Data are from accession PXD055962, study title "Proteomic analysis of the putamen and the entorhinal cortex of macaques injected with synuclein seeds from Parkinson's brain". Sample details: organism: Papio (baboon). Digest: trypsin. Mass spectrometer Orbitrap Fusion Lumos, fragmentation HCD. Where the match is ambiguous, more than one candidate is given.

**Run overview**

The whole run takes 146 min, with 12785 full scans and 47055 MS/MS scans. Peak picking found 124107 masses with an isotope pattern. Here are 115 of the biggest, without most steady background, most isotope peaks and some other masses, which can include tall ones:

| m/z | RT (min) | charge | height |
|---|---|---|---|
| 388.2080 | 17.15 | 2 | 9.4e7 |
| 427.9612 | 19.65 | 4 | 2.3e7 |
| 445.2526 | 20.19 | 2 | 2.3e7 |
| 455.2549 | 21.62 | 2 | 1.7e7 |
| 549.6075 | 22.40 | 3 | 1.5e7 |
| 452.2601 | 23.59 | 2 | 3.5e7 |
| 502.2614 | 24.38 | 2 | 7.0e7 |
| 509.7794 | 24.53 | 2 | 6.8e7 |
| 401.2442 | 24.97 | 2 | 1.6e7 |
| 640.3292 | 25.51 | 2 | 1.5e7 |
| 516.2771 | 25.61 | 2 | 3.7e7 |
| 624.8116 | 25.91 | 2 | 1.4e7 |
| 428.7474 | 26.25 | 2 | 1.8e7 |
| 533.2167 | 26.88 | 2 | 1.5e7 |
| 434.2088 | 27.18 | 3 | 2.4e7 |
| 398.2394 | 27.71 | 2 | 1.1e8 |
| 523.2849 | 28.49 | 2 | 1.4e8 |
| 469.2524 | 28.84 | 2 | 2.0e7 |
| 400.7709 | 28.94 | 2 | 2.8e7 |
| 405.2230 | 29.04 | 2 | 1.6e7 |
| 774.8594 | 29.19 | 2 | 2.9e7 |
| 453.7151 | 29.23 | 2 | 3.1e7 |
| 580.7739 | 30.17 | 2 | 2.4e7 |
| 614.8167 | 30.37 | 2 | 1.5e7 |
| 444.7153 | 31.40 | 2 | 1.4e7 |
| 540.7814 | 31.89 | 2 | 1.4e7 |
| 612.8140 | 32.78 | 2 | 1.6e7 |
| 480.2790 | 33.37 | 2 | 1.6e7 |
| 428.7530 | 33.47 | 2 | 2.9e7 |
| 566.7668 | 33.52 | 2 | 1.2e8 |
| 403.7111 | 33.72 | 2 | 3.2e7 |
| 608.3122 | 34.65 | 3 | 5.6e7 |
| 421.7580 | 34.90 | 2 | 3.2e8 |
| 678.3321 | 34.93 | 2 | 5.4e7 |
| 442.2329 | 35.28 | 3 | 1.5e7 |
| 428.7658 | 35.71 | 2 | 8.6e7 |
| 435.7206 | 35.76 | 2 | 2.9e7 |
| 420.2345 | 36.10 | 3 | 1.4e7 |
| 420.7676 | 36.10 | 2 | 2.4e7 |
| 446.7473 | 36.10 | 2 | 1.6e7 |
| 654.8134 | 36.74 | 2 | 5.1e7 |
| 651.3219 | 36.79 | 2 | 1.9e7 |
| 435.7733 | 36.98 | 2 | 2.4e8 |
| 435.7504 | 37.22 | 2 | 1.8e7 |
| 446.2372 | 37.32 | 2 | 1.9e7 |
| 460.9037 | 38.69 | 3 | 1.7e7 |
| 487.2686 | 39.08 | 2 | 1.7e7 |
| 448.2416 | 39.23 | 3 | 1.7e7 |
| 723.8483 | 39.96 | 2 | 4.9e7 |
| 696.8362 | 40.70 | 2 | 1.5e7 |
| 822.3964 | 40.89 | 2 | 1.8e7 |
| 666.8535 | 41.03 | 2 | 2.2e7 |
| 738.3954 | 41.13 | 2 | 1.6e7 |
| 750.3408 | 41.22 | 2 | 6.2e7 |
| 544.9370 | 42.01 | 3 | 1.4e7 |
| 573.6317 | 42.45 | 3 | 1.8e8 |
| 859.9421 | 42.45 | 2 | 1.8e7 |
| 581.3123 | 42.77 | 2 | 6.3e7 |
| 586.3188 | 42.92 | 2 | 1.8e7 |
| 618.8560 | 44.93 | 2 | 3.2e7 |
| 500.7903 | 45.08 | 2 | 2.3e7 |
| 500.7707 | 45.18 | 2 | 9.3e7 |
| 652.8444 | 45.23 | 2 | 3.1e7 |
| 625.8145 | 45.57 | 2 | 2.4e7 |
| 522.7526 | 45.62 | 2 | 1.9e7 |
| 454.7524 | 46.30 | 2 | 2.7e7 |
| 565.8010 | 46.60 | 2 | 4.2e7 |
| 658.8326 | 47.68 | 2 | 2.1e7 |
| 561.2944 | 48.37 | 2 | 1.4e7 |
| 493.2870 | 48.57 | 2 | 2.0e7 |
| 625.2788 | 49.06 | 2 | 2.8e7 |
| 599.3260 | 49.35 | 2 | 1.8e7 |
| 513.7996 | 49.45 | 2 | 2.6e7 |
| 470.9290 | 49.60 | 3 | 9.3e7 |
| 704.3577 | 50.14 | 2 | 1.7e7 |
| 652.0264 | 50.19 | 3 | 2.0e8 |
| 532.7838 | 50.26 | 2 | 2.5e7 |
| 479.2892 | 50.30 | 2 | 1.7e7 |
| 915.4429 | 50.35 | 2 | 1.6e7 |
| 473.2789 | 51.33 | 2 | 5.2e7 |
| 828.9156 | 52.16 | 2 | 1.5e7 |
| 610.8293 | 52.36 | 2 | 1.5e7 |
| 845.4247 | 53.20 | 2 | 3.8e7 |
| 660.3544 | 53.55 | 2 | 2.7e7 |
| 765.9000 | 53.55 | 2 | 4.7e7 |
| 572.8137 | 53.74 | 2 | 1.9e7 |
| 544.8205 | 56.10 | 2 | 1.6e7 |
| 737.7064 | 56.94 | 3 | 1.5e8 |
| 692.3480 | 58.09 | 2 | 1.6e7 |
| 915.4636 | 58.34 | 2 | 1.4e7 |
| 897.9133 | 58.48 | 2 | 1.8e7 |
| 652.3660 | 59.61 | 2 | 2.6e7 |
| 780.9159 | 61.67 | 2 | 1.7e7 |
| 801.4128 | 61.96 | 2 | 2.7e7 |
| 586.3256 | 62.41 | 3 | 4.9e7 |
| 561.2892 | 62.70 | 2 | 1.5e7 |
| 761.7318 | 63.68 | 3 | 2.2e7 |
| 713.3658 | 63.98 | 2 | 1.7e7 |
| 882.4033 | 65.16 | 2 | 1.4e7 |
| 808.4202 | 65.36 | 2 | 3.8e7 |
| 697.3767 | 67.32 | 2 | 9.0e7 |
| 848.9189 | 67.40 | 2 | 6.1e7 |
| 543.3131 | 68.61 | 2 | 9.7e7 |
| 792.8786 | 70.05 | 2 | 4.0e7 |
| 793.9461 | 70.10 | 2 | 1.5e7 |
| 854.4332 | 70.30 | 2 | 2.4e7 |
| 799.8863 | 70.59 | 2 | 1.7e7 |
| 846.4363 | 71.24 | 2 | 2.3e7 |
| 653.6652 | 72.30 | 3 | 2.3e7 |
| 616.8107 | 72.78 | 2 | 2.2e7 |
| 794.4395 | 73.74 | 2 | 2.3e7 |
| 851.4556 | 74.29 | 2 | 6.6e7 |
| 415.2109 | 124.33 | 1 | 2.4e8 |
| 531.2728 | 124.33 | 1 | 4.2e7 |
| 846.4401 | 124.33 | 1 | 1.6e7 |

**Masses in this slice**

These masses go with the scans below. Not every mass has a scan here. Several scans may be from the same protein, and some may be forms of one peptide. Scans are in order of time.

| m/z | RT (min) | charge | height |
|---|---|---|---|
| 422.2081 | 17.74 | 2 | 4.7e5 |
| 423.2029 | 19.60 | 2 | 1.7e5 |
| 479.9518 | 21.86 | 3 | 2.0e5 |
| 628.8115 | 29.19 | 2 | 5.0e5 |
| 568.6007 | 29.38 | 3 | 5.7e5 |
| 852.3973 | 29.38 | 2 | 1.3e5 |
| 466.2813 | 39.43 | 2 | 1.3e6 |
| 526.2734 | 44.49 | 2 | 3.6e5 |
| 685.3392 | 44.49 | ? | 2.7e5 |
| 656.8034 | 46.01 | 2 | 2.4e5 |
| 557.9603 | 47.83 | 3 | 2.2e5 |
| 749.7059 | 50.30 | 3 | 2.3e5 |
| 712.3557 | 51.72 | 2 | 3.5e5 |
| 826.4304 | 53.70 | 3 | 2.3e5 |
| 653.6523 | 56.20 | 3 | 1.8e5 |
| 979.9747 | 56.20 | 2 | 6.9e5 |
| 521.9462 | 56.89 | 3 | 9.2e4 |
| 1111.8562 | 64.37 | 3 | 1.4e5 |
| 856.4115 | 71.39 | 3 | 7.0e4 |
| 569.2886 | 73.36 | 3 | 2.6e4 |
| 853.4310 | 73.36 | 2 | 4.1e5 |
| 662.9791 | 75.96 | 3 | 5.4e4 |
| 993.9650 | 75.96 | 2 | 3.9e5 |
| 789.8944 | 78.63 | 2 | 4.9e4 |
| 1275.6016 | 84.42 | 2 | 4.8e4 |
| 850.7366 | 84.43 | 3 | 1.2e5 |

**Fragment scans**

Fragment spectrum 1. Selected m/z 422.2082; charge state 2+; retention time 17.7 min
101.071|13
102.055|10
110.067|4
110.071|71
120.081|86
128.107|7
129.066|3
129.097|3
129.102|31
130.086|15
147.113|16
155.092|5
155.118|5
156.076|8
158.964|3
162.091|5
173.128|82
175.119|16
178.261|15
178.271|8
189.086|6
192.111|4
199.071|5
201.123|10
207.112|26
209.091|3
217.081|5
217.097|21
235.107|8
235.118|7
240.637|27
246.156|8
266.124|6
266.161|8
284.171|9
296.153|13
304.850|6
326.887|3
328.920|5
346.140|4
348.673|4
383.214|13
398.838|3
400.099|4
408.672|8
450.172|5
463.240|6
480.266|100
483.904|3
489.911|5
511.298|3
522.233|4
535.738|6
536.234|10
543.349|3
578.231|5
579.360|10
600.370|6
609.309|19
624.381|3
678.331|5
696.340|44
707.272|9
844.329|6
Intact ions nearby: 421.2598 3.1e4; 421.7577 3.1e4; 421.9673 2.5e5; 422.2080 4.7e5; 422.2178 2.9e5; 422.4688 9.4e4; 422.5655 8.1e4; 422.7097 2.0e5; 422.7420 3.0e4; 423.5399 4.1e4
Explained peaks:
175.119 → y1 +R
246.156 → y2 +A
383.214 → y3 +H
480.266 → y4 +P
240.637 → y4^2+
609.309 → y5 +E
696.340 → y6 +S
348.673 → y6^2+
235.107 → b2 +FS
463.240 → y4-NH3
296.153 → y5-H2O^2+
678.331 → y6-H2O
217.097 → b2-H2O
346.140 → b3-H2O
207.112 → a2
189.086 → int(SE-CO)
199.071 → int(SE-H2O)
217.081 → int(SE)
235.118 → int(PH)
102.055 → immonium E
110.071 → immonium H
120.081 → immonium F
Call: FSEPHAR (confidence 99%)

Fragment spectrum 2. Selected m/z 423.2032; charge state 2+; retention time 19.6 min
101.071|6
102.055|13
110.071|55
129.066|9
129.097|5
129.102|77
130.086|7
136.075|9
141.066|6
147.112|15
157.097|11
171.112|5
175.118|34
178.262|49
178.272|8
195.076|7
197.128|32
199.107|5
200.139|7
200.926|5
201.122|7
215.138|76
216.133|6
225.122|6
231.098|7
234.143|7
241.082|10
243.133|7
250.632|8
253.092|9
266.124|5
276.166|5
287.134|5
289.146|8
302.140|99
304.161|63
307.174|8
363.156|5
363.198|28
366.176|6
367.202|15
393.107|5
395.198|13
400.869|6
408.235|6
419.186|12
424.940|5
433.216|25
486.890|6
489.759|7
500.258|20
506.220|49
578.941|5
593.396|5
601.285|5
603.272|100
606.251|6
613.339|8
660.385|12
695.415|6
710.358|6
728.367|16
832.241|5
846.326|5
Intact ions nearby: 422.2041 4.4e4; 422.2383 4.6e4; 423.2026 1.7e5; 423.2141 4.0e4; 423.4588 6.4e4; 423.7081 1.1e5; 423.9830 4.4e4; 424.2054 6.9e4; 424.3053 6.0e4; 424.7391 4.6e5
Explained peaks:
175.118 → y1 +R
304.161 → y2 +E
419.186 → y3 +D
506.220 → y4 +S
603.272 → y5 +P
302.140 → y5^2+
243.133 → b2 +EL
287.134 → y2-NH3
225.122 → b2-H2O
102.055 → a1
215.138 → a2
Call: ELPSDER (confidence 99%)

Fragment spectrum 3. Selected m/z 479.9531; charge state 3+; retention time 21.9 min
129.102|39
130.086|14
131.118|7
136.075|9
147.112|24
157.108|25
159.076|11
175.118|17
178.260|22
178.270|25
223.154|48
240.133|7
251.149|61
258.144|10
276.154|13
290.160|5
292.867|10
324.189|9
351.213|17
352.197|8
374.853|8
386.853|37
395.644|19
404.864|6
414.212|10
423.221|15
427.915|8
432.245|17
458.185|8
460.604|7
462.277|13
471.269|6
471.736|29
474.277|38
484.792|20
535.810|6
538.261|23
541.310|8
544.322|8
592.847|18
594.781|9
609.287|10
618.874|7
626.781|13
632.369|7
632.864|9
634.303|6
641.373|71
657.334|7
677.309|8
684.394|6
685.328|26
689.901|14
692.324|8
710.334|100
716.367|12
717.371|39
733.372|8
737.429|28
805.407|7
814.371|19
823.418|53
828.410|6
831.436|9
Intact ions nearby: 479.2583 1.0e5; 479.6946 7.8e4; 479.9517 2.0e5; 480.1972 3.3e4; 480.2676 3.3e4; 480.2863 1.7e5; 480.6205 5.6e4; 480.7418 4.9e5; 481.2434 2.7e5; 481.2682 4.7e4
Explained peaks:
175.118 → y1 +R
541.310 → y5
737.429 → y7 +PV
544.322 → y10^2+ +PPR
592.847 → y11^2+ +P
641.373 → y12^2+ +P
427.915 → y12^3+
351.213 → b3 +RPP
484.792 → b9^2+
632.369 → b12^2+ +PPT
157.108 → y1-H2O
535.810 → y10-NH3^2+
632.864 → y12-NH3^2+
684.394 → b6-NH3
474.277 → prec-NH3^3+
Call: RPPPPRPVAPPTR (confidence 99%)

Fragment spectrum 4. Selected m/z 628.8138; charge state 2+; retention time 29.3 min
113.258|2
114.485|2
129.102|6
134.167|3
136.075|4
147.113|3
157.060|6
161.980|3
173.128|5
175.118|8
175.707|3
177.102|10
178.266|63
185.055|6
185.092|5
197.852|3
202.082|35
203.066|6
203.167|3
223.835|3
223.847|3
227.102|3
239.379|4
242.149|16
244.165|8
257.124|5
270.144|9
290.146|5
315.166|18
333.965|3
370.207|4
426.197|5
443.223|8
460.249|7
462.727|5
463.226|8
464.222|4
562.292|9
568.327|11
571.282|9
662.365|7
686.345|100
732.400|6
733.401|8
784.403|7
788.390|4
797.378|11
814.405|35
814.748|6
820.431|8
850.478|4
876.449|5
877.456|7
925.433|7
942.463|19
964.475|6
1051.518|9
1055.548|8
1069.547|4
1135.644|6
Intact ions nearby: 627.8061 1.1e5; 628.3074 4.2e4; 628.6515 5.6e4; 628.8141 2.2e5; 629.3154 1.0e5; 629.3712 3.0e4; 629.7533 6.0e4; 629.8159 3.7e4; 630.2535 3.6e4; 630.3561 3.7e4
Explained peaks:
175.118 → y1 +R
290.146 → y2 +D
460.249 → y4 +GI
686.345 → y6 +PE
814.405 → y7 +Q
942.463 → y8 +Q
1055.548 → y9 +L
202.082 → b2 +SN
315.166 → b3 +L
443.223 → b4 +Q
571.282 → b5 +Q
797.378 → b7 +PE
925.433 → y8-NH3
462.727 → y8-H2O^2+
463.226 → y8-NH3^2+
185.055 → b2-NH3
426.197 → b4-NH3
227.102 → int(PE)
242.149 → int(LQ)
257.124 → int(QQ)
370.207 → int(LQQ)
Call: SNLQQPEGIDR (confidence 99%)

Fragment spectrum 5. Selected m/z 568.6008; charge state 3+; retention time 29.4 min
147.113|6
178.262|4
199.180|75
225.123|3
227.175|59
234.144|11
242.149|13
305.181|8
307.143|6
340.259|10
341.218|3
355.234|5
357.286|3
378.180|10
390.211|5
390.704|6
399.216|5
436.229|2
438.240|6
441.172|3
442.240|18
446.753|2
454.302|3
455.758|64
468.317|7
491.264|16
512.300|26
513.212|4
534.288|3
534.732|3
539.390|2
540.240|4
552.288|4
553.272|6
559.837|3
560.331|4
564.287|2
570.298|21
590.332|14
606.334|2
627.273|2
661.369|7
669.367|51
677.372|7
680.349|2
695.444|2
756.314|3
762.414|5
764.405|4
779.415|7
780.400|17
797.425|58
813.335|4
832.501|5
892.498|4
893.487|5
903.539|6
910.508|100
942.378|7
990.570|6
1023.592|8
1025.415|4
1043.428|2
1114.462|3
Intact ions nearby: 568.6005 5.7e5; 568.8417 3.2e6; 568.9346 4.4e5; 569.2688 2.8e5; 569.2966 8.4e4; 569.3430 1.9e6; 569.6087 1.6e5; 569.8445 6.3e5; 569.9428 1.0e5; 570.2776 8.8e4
Explained peaks:
147.113 → y1 +K
307.143 → y2 +C[+57.0215]
378.180 → y3 +A
491.264 → y4 +L
590.332 → y5 +V
661.369 → y6 +A
762.414 → y7 +T
441.172 → b4
540.240 → b5 +V
627.273 → b6 +S
756.314 → b7 +E
813.335 → b8 +G
942.378 → b9 +E
1043.428 → b10 +T
1114.462 → b11 +A
1025.415 → b10-H2O
513.212 → b10-H2O^2+
Call: SSEHVSEGETAVLAC[+57.0215]K (confidence 90%)

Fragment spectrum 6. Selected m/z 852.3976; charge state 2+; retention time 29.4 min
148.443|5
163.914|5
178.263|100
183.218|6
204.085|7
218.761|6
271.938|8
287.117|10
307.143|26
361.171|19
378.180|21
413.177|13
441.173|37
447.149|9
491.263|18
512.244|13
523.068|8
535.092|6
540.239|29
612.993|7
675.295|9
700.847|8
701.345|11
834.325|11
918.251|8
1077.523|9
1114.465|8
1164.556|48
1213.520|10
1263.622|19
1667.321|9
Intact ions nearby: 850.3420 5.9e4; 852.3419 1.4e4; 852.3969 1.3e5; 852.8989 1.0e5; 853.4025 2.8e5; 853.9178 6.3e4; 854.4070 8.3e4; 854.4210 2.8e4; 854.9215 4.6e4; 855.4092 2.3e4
The same neutral mass as scan 5, in a different charge state and at about the same time. The peaks in common include scan 5's b4, b5, b11, y2, y3 and y4.
Explained peaks:
307.143 → y2 +C[+57.0215]K
378.180 → y3 +A
491.263 → y4 +L
1077.523 → y10
1164.556 → y11 +S
1263.622 → y12 +V
700.847 → y13^2+ +H
441.173 → b4
540.239 → b5 +V
1114.465 → b11
413.177 → a4
512.244 → a5
701.345 → y13^2+ isotope
Call: SSEHVSEGETAVLAC[+57.0215]K (confidence 99%)

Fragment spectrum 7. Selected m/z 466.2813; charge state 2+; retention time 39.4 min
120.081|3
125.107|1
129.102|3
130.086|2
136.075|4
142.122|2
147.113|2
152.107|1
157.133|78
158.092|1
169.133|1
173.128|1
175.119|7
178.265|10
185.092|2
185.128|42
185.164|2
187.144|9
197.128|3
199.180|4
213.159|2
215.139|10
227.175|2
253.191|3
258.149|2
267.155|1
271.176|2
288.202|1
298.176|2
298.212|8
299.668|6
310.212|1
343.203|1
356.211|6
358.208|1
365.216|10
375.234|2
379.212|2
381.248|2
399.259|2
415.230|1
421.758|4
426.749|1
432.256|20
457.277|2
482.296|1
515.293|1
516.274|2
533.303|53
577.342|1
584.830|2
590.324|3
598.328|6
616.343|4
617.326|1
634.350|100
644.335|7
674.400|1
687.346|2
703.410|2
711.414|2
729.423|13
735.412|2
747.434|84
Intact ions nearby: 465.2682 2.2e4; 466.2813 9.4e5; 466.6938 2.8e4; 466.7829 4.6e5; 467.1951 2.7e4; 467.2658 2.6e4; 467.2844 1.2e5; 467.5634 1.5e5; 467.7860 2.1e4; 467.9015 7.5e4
Explained peaks:
175.119 → y1 +R
288.202 → y2 +L
375.234 → y3 +S
432.256 → y4 +G
533.303 → y5 +T
267.155 → y5^2+
634.350 → y6 +T
747.434 → y7 +L
185.128 → b2 +AL
298.212 → b3 +L
399.259 → b4 +T
158.092 → y1-NH3
271.176 → y2-NH3
358.208 → y3-NH3
415.230 → y4-NH3
515.293 → y5-H2O
516.274 → y5-NH3
258.149 → y5-H2O^2+
616.343 → y6-H2O
617.326 → y6-NH3
729.423 → y7-H2O
365.216 → y7-H2O^2+
421.758 → y8-H2O^2+
381.248 → b4-H2O
482.296 → b5-H2O
157.133 → a2
457.277 → prec-H2O^2+
187.144 → int(LT-CO)
197.128 → int(LT-H2O)
199.180 → int(LL-CO)
215.139 → int(LT)
227.175 → int(LL)
Call: ALLTTGSLR (confidence 99%)

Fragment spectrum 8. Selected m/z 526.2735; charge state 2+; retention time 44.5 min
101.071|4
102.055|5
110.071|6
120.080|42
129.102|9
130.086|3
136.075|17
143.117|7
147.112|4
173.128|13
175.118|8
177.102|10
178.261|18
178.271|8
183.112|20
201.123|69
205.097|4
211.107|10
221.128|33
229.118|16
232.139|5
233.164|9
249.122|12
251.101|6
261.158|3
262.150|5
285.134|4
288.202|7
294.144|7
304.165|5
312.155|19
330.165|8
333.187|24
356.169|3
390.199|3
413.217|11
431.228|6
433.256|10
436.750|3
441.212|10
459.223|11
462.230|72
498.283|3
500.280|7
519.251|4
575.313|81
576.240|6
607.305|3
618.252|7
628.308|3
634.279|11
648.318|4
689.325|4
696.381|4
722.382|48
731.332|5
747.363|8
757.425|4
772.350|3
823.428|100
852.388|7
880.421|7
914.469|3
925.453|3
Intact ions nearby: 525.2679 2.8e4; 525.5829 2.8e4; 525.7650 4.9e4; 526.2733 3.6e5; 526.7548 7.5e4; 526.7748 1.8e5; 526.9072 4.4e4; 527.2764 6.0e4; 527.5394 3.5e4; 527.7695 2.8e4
Explained peaks:
175.118 → y1 +R
262.150 → y2 +S
333.187 → y3 +A
462.230 → y4 +E
575.313 → y5 +L
722.382 → y6 +F
823.428 → y7 +T
229.118 → b2 +EV
330.165 → b3 +T
211.107 → b2-H2O
312.155 → b3-H2O
459.223 → b4-H2O
102.055 → a1
201.123 → a2
221.128 → int(TF-CO)
233.164 → int(FL-CO)
249.122 → int(TF)
261.158 → int(FL)
390.199 → int(FLE)
120.080 → immonium F
Call: EVTFLEASR (confidence 99%)

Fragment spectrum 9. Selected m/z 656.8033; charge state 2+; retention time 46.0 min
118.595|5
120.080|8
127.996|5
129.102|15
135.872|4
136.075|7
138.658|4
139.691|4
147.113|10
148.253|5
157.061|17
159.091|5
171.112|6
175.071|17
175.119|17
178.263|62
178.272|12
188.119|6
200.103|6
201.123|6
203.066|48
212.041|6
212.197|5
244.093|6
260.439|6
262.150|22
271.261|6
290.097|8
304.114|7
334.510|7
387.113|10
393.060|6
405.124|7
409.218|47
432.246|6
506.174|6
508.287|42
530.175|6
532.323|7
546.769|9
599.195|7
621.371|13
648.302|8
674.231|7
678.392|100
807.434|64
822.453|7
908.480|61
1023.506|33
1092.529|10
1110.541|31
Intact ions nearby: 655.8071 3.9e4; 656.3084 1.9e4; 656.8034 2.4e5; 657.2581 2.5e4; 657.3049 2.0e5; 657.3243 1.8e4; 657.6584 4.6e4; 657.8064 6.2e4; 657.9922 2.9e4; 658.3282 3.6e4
Explained peaks:
175.119 → y1 +R
262.150 → y2 +S
409.218 → y3 +F
508.287 → y4 +V
621.371 → y5 +L
678.392 → y6 +G
807.434 → y7 +E
908.480 → y8 +T
1023.506 → y9 +D
1110.541 → y10 +S
203.066 → b2 +SD
290.097 → b3 +S
405.124 → b4 +D
506.174 → b5 +T
1092.529 → y10-H2O
546.769 → y10-H2O^2+
387.113 → b4-H2O
674.231 → b7-H2O
175.071 → a2
171.112 → int(GL)
304.114 → int(SDT)
120.080 → immonium F
Call: SDSDTEGLVFSR (confidence 99%)

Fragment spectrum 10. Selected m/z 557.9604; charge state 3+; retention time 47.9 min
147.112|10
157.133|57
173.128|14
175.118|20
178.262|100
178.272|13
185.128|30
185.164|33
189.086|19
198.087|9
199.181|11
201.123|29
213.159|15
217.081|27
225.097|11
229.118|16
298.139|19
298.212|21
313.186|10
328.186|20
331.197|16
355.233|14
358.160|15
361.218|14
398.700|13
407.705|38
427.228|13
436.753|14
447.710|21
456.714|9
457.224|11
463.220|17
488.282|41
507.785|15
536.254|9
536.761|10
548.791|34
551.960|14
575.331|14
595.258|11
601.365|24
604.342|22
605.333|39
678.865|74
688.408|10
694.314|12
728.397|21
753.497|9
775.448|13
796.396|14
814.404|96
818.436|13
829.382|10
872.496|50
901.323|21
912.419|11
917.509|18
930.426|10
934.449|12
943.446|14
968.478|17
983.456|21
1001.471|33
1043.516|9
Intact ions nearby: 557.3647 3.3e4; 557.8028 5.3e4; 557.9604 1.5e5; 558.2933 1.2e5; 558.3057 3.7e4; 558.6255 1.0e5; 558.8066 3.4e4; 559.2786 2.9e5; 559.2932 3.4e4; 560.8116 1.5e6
Explained peaks:
175.118 → y1 +R
488.282 → y4 +AIE
601.365 → y5 +L
427.228 → y7^2+ +N[+0.9840]H
968.478 → y8 +D
548.791 → y9^2+ +K
605.333 → y10^2+ +L
678.865 → y11^2+ +F
728.397 → y12^2+ +V
217.081 → b2 +DT
463.220 → b4 +VF
934.449 → b8
536.254 → b9^2+ +H
298.139 → b3-H2O
189.086 → a2
551.960 → prec-H2O^3+
298.212 → int(LAI)
536.761 → b9^2+ isotope
Call: DTVFLKDN[+0.9840]HLAIER (confidence 98%)

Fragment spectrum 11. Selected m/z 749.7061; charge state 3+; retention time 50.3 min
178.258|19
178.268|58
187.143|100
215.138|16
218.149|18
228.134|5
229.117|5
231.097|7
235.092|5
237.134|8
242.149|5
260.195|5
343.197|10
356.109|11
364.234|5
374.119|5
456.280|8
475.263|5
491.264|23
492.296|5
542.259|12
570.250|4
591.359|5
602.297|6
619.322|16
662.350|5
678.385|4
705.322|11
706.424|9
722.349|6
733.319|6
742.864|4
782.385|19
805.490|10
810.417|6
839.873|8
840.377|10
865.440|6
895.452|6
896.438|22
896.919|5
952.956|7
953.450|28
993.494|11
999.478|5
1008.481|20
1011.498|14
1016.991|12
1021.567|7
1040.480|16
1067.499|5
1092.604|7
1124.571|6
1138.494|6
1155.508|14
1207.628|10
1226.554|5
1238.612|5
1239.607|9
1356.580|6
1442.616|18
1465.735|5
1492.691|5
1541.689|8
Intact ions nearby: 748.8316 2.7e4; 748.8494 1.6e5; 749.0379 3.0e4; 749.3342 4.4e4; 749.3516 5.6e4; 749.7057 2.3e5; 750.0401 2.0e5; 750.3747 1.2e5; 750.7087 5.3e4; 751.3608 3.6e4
Explained peaks:
218.149 → y2 +AK
491.264 → y4 +C[+57.0215]I
619.322 → y5 +Q
782.385 → y6 +Y
953.450 → y8 +GN
1040.480 → y9 +S
1155.508 → y10 +D
1226.554 → y11 +A
1442.616 → y13 +SE
1541.689 → y14 +V
839.873 → y15^2+ +H
952.956 → y17^2+ +II
1016.991 → y18^2+ +Q
215.138 → b2 +TL
343.197 → b3 +Q
456.280 → b4 +I
706.424 → b6 +IH
805.490 → b7 +V
1021.567 → b9 +SE
1092.604 → b10 +A
1207.628 → b11 +D
1465.735 → b14 +SGN
602.297 → y5-NH3
1008.481 → y18-NH3^2+
187.143 → a2
237.134 → int(HV)
242.149 → int(LQ)
364.234 → int(IIH)
492.296 → int(QIIH)
840.377 → y15^2+ isotope
Call: TLQIIHVSEADSGNYQC[+57.0215]IAK (confidence 99%)

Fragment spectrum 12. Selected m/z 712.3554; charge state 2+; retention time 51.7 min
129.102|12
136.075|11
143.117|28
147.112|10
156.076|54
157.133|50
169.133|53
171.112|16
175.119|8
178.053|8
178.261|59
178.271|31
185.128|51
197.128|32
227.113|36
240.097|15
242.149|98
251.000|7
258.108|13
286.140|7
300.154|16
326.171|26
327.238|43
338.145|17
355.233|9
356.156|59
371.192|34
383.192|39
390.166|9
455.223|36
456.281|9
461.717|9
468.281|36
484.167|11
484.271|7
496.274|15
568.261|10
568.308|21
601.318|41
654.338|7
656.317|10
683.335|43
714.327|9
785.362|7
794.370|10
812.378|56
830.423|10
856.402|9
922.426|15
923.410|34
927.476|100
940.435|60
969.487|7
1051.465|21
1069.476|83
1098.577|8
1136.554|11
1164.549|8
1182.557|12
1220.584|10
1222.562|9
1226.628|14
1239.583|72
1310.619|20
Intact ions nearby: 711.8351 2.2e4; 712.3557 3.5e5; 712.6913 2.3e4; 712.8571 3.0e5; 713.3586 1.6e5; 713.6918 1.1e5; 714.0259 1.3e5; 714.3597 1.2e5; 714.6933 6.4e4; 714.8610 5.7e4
Explained peaks:
156.076 → y1 +H
227.113 → y2 +A
356.156 → y3 +E
455.223 → y4 +V
568.308 → y5 +L
683.335 → y6 +D
812.378 → y7 +E
940.435 → y8 +Q
1069.476 → y9 +E
1182.557 → y10 +L
1239.583 → y11 +G
1310.619 → y12 +A
185.128 → b2 +IA
242.149 → b3 +G
355.233 → b4 +L
484.271 → b5 +E
856.402 → b8 +QED
969.487 → b9 +L
338.145 → y3-H2O
794.370 → y7-H2O
922.426 → y8-H2O
923.410 → y8-NH3
461.717 → y8-H2O^2+
1051.465 → y9-H2O
1164.549 → y10-H2O
1222.562 → y11-NH3
157.133 → a2
327.238 → a4
456.281 → a5
143.117 → int(GL-CO)
171.112 → int(GL)
240.097 → int(EQ-H2O)
258.108 → int(EQ)
300.154 → int(GLE)
371.192 → int(LEQ)
Call: IAGLEQEDLVEAH (confidence 99%)

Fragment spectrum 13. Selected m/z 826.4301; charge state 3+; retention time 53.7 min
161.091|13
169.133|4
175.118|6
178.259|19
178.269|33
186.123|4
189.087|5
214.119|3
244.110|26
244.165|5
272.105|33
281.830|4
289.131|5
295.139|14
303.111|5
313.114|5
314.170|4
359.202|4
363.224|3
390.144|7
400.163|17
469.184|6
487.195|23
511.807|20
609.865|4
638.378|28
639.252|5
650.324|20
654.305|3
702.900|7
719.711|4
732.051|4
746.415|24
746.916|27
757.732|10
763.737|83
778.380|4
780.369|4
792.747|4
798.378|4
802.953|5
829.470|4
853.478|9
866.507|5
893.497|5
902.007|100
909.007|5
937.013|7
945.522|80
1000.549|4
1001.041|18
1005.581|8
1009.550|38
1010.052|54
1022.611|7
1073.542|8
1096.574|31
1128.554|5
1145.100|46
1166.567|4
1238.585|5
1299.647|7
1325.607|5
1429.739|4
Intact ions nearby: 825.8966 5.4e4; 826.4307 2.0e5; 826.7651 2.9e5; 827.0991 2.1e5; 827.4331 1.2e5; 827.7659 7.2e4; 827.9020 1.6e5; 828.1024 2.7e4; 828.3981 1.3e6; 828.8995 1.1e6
Explained peaks: none made
Call: no peptide assigned

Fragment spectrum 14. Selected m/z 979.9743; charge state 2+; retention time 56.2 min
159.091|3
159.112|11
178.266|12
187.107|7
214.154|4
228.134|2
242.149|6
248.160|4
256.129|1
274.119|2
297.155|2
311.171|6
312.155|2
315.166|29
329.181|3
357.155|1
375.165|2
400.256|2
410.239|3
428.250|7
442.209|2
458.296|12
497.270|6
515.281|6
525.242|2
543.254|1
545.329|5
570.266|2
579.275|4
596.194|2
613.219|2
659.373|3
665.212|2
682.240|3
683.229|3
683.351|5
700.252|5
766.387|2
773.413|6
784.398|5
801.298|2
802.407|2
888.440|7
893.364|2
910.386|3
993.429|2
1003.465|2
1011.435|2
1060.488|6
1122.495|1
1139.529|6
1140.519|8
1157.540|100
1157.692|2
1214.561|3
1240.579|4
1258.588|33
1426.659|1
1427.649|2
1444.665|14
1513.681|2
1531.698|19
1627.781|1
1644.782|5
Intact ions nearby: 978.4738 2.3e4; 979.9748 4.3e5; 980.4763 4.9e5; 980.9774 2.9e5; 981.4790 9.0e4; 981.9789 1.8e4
Explained peaks:
248.160 → y2 +TK
458.296 → y4 +PI
545.329 → y5 +S
659.373 → y6 +N
773.413 → y7 +N
888.440 → y8 +D
1003.465 → y9 +D
1060.488 → y10 +G
1157.540 → y11 +P
579.275 → y11^2+
1258.588 → y12 +T
1444.665 → y13 +W
1531.698 → y14 +S
1644.782 → y15 +L
187.107 → b2 +SV
315.166 → b3 +Q
428.250 → b4 +L
515.281 → b5 +S
802.407 → b7 +WT
1139.529 → y11-H2O
1140.519 → y11-NH3
570.266 → y11-H2O^2+
1240.579 → y12-H2O
1426.659 → y13-H2O
1427.649 → y13-NH3
1513.681 → y14-H2O
297.155 → b3-H2O
410.239 → b4-H2O
497.270 → b5-H2O
683.351 → b6-H2O
784.398 → b7-H2O
159.112 → a2
400.256 → a4
214.154 → int(QL-CO)
228.134 → int(VQ)
242.149 → int(QL)
256.129 → int(TPG)
274.119 → int(SW)
311.171 → int(QLS-H2O)
329.181 → int(QLS)
357.155 → int(SWT-H2O)
375.165 → int(SWT)
442.209 → int(WTPG)
613.219 → int(PGDDNN)
159.091 → immonium W
Call: SVQLSWTPGDDNNSPITK (confidence 99%)

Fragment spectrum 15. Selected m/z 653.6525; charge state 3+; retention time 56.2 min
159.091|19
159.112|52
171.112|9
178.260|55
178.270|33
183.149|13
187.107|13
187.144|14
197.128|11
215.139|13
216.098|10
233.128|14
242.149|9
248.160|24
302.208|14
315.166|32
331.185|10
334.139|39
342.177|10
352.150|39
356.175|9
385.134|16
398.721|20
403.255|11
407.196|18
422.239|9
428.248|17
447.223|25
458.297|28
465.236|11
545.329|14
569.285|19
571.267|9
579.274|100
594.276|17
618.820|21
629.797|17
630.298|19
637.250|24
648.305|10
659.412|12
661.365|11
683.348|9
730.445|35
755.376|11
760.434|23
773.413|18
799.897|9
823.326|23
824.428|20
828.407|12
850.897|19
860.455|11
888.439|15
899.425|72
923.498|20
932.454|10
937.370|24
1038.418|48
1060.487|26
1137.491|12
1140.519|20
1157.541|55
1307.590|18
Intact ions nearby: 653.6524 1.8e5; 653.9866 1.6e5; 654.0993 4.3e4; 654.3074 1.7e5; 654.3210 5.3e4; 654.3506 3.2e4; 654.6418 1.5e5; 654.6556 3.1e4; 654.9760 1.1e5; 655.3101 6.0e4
The same neutral mass as scan 14, in a different charge state and at about the same time. The peaks in common include scan 14's y2, y4, y5, y7, y8, y10, y11 and y11^2+.
Explained peaks:
248.160 → y2 +TK
458.297 → y4 +PI
545.329 → y5 +S
773.413 → y7 +NN
888.439 → y8 +D
1060.487 → y10 +GD
1157.541 → y11 +P
579.274 → y11^2+
629.797 → y12^2+ +T
187.107 → b2 +SV
315.166 → b3 +Q
428.248 → b4 +L
1140.519 → y11-NH3
683.348 → b6-H2O
159.112 → a2
385.134 → int(PGDD)
159.091 → immonium W
630.298 → y12^2+ isotope
Call: SVQLSWTPGDDNNSPITK (confidence 99%)

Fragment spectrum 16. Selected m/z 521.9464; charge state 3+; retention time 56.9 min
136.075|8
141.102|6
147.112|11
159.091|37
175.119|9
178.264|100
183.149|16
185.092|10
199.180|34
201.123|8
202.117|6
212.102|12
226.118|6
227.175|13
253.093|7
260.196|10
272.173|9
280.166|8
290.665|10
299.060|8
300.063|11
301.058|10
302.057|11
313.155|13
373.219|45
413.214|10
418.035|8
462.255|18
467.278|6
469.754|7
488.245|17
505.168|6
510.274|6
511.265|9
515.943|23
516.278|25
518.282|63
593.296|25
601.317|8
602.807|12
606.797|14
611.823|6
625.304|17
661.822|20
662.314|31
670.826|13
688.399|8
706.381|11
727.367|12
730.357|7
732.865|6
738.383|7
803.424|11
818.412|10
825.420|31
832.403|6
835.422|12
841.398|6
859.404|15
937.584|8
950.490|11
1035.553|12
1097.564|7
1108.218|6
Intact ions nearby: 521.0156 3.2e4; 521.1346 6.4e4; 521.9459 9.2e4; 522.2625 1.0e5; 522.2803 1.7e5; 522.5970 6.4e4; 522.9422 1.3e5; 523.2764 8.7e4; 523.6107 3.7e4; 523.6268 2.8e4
Explained peaks:
175.119 → y1 +R
373.219 → y3 +PT
488.245 → y4 +D
625.304 → y5 +H
313.155 → y5^2+
738.383 → y6 +I
825.420 → y7 +S
413.214 → y7^2+
469.754 → y8^2+ +L
1035.553 → y9 +P
518.282 → y9^2+
602.807 → y10-NH3^2+
212.102 → b2-H2O
511.265 → b4-H2O
202.117 → a2
515.943 → prec-H2O^3+
159.091 → immonium W
516.278 → prec-H2O^3+ isotope
Call: QTLWPLSIHDPTR (confidence 99%)

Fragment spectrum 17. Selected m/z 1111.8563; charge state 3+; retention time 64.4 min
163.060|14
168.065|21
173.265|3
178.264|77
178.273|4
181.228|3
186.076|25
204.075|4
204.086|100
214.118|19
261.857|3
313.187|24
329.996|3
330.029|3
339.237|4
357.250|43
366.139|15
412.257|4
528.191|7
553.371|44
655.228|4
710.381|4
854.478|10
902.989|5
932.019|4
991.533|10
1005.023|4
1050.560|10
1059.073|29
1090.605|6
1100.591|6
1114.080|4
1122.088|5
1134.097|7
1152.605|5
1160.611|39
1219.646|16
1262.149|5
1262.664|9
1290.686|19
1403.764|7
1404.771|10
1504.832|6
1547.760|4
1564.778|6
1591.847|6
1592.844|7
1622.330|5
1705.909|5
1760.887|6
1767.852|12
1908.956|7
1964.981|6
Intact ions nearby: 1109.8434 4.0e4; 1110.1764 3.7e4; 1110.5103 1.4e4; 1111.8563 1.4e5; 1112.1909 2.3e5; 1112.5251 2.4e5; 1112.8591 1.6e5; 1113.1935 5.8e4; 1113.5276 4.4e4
Explained peaks:
357.250 → y3 +PLK
553.371 → y5 +PV
854.478 → y7 +WD
991.533 → y8 +H
1090.605 → y9 +V
1219.646 → y10 +E
1290.686 → y11 +A
1403.764 → y12 +L
1504.832 → y13 +T
1591.847 → y14 +S
1705.909 → y15 +N
902.989 → y16^2+ +V
214.118 → b2 +VN
313.187 → b3 +V
412.257 → b4 +V
1564.778 → b14
1760.887 → b16 +PV
339.237 → y3-H2O
1547.760 → b14-NH3
168.065 → HexNAc-2H2O oxonium
186.076 → HexNAc-H2O oxonium
204.086 → HexNAc oxonium
366.139 → HexHexNAc oxonium
528.191 → Hex2HexNAc oxonium
1059.073 → Y0^2+
1160.611 → Y1^2+
1262.149 → Y2^2+
1404.771 → y12 isotope
1592.844 → y14 isotope
Call: VNVVN[+1216.4229]STLAEVHWDPVPLK (confidence 90%)

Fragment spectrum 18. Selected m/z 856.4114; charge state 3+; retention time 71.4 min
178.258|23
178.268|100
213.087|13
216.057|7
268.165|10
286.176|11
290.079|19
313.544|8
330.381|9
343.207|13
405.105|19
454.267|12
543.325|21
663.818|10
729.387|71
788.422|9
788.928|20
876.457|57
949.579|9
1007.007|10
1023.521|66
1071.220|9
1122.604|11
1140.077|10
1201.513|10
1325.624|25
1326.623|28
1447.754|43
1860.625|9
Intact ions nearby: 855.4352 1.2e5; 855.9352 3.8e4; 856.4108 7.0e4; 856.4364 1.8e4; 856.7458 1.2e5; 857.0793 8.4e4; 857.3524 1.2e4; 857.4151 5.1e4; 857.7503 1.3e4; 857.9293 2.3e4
Explained peaks:
343.207 → y3 +PAR
543.325 → y5 +SL
729.387 → y7 +GE
876.457 → y8 +F
1023.521 → y9 +F
1122.604 → y10 +V
1447.754 → y13 +PDI
788.422 → y14^2+ +K
290.079 → b2 +C[+57.0215]E
405.105 → b3 +D
213.087 → int(PD)
454.267 → int(KPDI)
Call: C[+57.0215]EDC[+57.0215]QSLVKPDIVFFGESLPAR (confidence 90%)

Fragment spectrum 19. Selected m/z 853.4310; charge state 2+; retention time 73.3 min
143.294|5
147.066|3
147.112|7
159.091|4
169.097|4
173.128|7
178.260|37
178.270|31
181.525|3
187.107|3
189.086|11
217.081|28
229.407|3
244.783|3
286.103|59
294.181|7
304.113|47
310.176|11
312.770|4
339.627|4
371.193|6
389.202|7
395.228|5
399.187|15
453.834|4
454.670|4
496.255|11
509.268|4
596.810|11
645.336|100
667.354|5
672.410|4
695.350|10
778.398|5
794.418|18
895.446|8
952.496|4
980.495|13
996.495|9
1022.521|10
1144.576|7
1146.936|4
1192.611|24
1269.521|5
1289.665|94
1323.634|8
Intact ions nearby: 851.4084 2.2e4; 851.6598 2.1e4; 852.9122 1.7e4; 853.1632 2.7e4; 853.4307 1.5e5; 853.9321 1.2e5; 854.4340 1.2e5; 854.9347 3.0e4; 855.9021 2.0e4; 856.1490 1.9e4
Explained peaks:
147.112 → y1 +K
310.176 → y2 +Y
496.255 → y3 +W
895.446 → y6 +NWV
996.495 → y7 +T
1192.611 → y9 +PV
596.810 → y9^2+
1289.665 → y10 +P
645.336 → y10^2+
217.081 → b2 +SE
304.113 → b3 +S
286.103 → b3-H2O
399.187 → b4-H2O
189.086 → a2
294.181 → int(PPV)
395.228 → int(SLPP)
509.268 → int(PPVTN)
695.350 → int(PPVTNW)
159.091 → immonium W
Call: SESLPPVTNWVWYK (confidence 99%)

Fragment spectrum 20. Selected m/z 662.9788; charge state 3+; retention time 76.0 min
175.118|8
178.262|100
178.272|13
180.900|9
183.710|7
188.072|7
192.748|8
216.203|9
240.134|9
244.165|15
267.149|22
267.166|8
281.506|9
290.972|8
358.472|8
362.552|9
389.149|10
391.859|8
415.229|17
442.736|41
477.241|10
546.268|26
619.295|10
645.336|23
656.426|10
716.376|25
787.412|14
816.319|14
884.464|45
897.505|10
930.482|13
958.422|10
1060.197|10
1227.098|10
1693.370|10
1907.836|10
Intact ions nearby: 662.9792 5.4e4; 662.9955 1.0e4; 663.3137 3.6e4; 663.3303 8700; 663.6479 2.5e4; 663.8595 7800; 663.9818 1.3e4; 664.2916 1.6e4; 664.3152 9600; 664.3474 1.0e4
Explained peaks:
244.165 → y2 +PK
415.229 → y4 +GN
546.268 → y5 +M
645.336 → y6 +V
716.376 → y7 +A
787.412 → y8 +A
884.464 → y9 +P
442.736 → y9^2+
816.319 → b7
477.241 → y10-H2O^2+
267.149 → a2
240.134 → int(PAA)
Call: FFDSFGDLSSPAAVMGNPK (confidence 90%)

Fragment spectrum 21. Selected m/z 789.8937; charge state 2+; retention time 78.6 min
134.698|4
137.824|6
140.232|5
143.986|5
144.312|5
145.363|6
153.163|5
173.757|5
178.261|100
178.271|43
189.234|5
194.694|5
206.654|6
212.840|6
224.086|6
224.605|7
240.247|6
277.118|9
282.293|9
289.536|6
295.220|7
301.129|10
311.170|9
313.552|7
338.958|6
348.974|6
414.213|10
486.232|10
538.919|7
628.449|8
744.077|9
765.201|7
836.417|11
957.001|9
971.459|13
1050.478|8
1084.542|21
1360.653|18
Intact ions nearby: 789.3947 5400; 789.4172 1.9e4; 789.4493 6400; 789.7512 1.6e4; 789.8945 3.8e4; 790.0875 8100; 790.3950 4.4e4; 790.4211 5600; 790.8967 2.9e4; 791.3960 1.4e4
Explained peaks:
301.129 → b2 +YH
414.213 → b3 +L
971.459 → b8
486.232 → b8^2+
1084.542 → b9 +I
1360.653 → b11 +FE
Call: YHLPYPEAIFEIS (confidence 80%)

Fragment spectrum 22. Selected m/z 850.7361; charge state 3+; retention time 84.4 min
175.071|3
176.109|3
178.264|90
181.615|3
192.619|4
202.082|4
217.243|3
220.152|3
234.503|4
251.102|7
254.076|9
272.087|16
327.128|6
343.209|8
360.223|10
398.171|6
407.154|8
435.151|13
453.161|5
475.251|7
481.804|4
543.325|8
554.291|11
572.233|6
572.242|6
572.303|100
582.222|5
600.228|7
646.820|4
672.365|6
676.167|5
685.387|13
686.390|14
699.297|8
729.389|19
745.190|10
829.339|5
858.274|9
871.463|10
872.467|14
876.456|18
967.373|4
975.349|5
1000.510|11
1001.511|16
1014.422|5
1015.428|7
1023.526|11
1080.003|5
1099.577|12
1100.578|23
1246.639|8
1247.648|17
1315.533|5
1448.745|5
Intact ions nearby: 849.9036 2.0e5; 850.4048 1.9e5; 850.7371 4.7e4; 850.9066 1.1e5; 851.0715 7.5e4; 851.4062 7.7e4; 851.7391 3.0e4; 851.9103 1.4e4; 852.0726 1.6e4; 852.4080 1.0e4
Explained peaks:
343.209 → y3 +PAR
543.325 → y5 +SL
672.365 → y6 +E
729.389 → y7 +G
876.456 → y8 +F
1023.526 → y9 +F
676.167 → b5
975.349 → b8 +SLV
1315.533 → b11 +KPD
745.190 → b6-H2O
858.274 → b7-H2O
Call: C[+57.0215]EDC[+57.0215]Q[-17.0265]SLVKPDIVFFGESLPAR (confidence 40%)

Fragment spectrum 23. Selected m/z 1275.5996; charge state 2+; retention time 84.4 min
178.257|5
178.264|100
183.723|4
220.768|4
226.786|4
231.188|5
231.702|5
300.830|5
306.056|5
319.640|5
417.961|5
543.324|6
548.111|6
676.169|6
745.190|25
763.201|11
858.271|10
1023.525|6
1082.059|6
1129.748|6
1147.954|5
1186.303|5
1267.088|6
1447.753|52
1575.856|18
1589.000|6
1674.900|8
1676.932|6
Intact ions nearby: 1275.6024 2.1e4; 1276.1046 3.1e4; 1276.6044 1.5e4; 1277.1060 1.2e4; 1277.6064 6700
Explained peaks:
543.324 → y5
1023.525 → y9
1447.753 → y13
1575.856 → y14 +K
1082.059 → y19^2+
548.111 → b4
676.169 → b5 +Q
763.201 → b6 +S
745.190 → b6-H2O
858.271 → b7-H2O
1267.088 → prec-NH3^2+
Call: C[+39.9949]EDC[+57.0215]QSLVKPDIVFFGESLPAR (confidence 40%)

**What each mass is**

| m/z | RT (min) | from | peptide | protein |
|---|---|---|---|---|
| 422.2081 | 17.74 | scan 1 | FSEPHAR | PRKACB |
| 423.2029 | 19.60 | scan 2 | ELPSDER | NRCAM |
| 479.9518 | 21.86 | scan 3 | RPPPPRPVAPPTR | SYNJ1 |
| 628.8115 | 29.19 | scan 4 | SNLQQPEGIDR | PDE1A |
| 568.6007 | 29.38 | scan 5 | SSEHVSEGETAVLAC[+57.0215]K | BSG |
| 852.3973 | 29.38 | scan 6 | SSEHVSEGETAVLAC[+57.0215]K | BSG |
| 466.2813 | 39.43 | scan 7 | ALLTTGSLR | SYNJ1 |
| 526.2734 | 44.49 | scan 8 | EVTFLEASR | RAB4A |
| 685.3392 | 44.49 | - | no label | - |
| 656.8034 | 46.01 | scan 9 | SDSDTEGLVFSR | EPB41L1 |
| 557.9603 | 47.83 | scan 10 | DTVFLKDN[+0.9840]HLAIER | EPB41L1 |
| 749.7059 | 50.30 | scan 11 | TLQIIHVSEADSGNYQC[+57.0215]IAK | NRCAM |
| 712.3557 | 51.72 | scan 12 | IAGLEQEDLVEAH | SIRT2 |
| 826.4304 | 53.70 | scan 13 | no label | - |
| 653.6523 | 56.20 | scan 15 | SVQLSWTPGDDNNSPITK | NRCAM |
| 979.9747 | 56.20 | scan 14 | SVQLSWTPGDDNNSPITK | NRCAM |
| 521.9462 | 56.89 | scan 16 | QTLWPLSIHDPTR | TPRG1L |
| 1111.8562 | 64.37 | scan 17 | VNVVN[+1216.4229]STLAEVHWDPVPLK | NRCAM |
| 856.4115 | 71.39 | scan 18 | C[+57.0215]EDC[+57.0215]QSLVKPDIVFFGESLPAR | SIRT2 |
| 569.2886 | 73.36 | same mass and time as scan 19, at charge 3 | SESLPPVTNWVWYK | BSG |
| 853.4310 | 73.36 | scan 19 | SESLPPVTNWVWYK | BSG |
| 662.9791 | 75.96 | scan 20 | FFDSFGDLSSPAAVMGNPK | HBB (or a close relative) |
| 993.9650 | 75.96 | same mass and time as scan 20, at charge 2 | FFDSFGDLSSPAAVMGNPK | HBB (or a close relative) |
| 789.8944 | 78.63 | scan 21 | YHLPYPEAIFEIS (uncertain) | SIRT2, if the peptide is right |
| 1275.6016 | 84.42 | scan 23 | C[+39.9949]EDC[+57.0215]QSLVKPDIVFFGESLPAR (only a guess) | SIRT2, if the peptide is right |
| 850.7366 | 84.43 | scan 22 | C[+57.0215]EDC[+57.0215]Q[-17.0265]SLVKPDIVFFGESLPAR (only a guess) | SIRT2, if the peptide is right |

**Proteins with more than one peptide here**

- Scans 2, 11, 14, 15 and 17: 4 peptides of Neuronal cell adhesion molecule (NRCAM, A0A2I3LP58, Papio anubis). These scans cover residues 324-343, 587-593, 662-679 and 854-872 of its 1304 residues.
- Scans 3 and 7: 2 peptides of Synaptojanin-1 (SYNJ1, A0A2I3MT38, Papio anubis). These scans cover residues 573-581 and 1185-1197 of its 1389 residues.
- Scans 5, 6 and 19: 2 peptides of Basigin (BSG, A0A2I3LHK2, Papio anubis). These scans cover residues 285-314 of its 442 residues.
- Scans 9 and 10: 2 peptides of Erythrocyte membrane protein band 4.1 like 1 (EPB41L1, A0A2I3M5V1, Papio anubis). These scans cover residues 1269-1282 and 1327-1338 of its 1559 residues.
- Scans 12 and 18: 2 peptides of NAD-dependent protein deacetylase (SIRT2, A0A0A0MVF2, Papio anubis). These scans cover residues 175-187 and 221-242 of its 389 residues. Scans 21, 22 and 23 may belong here too.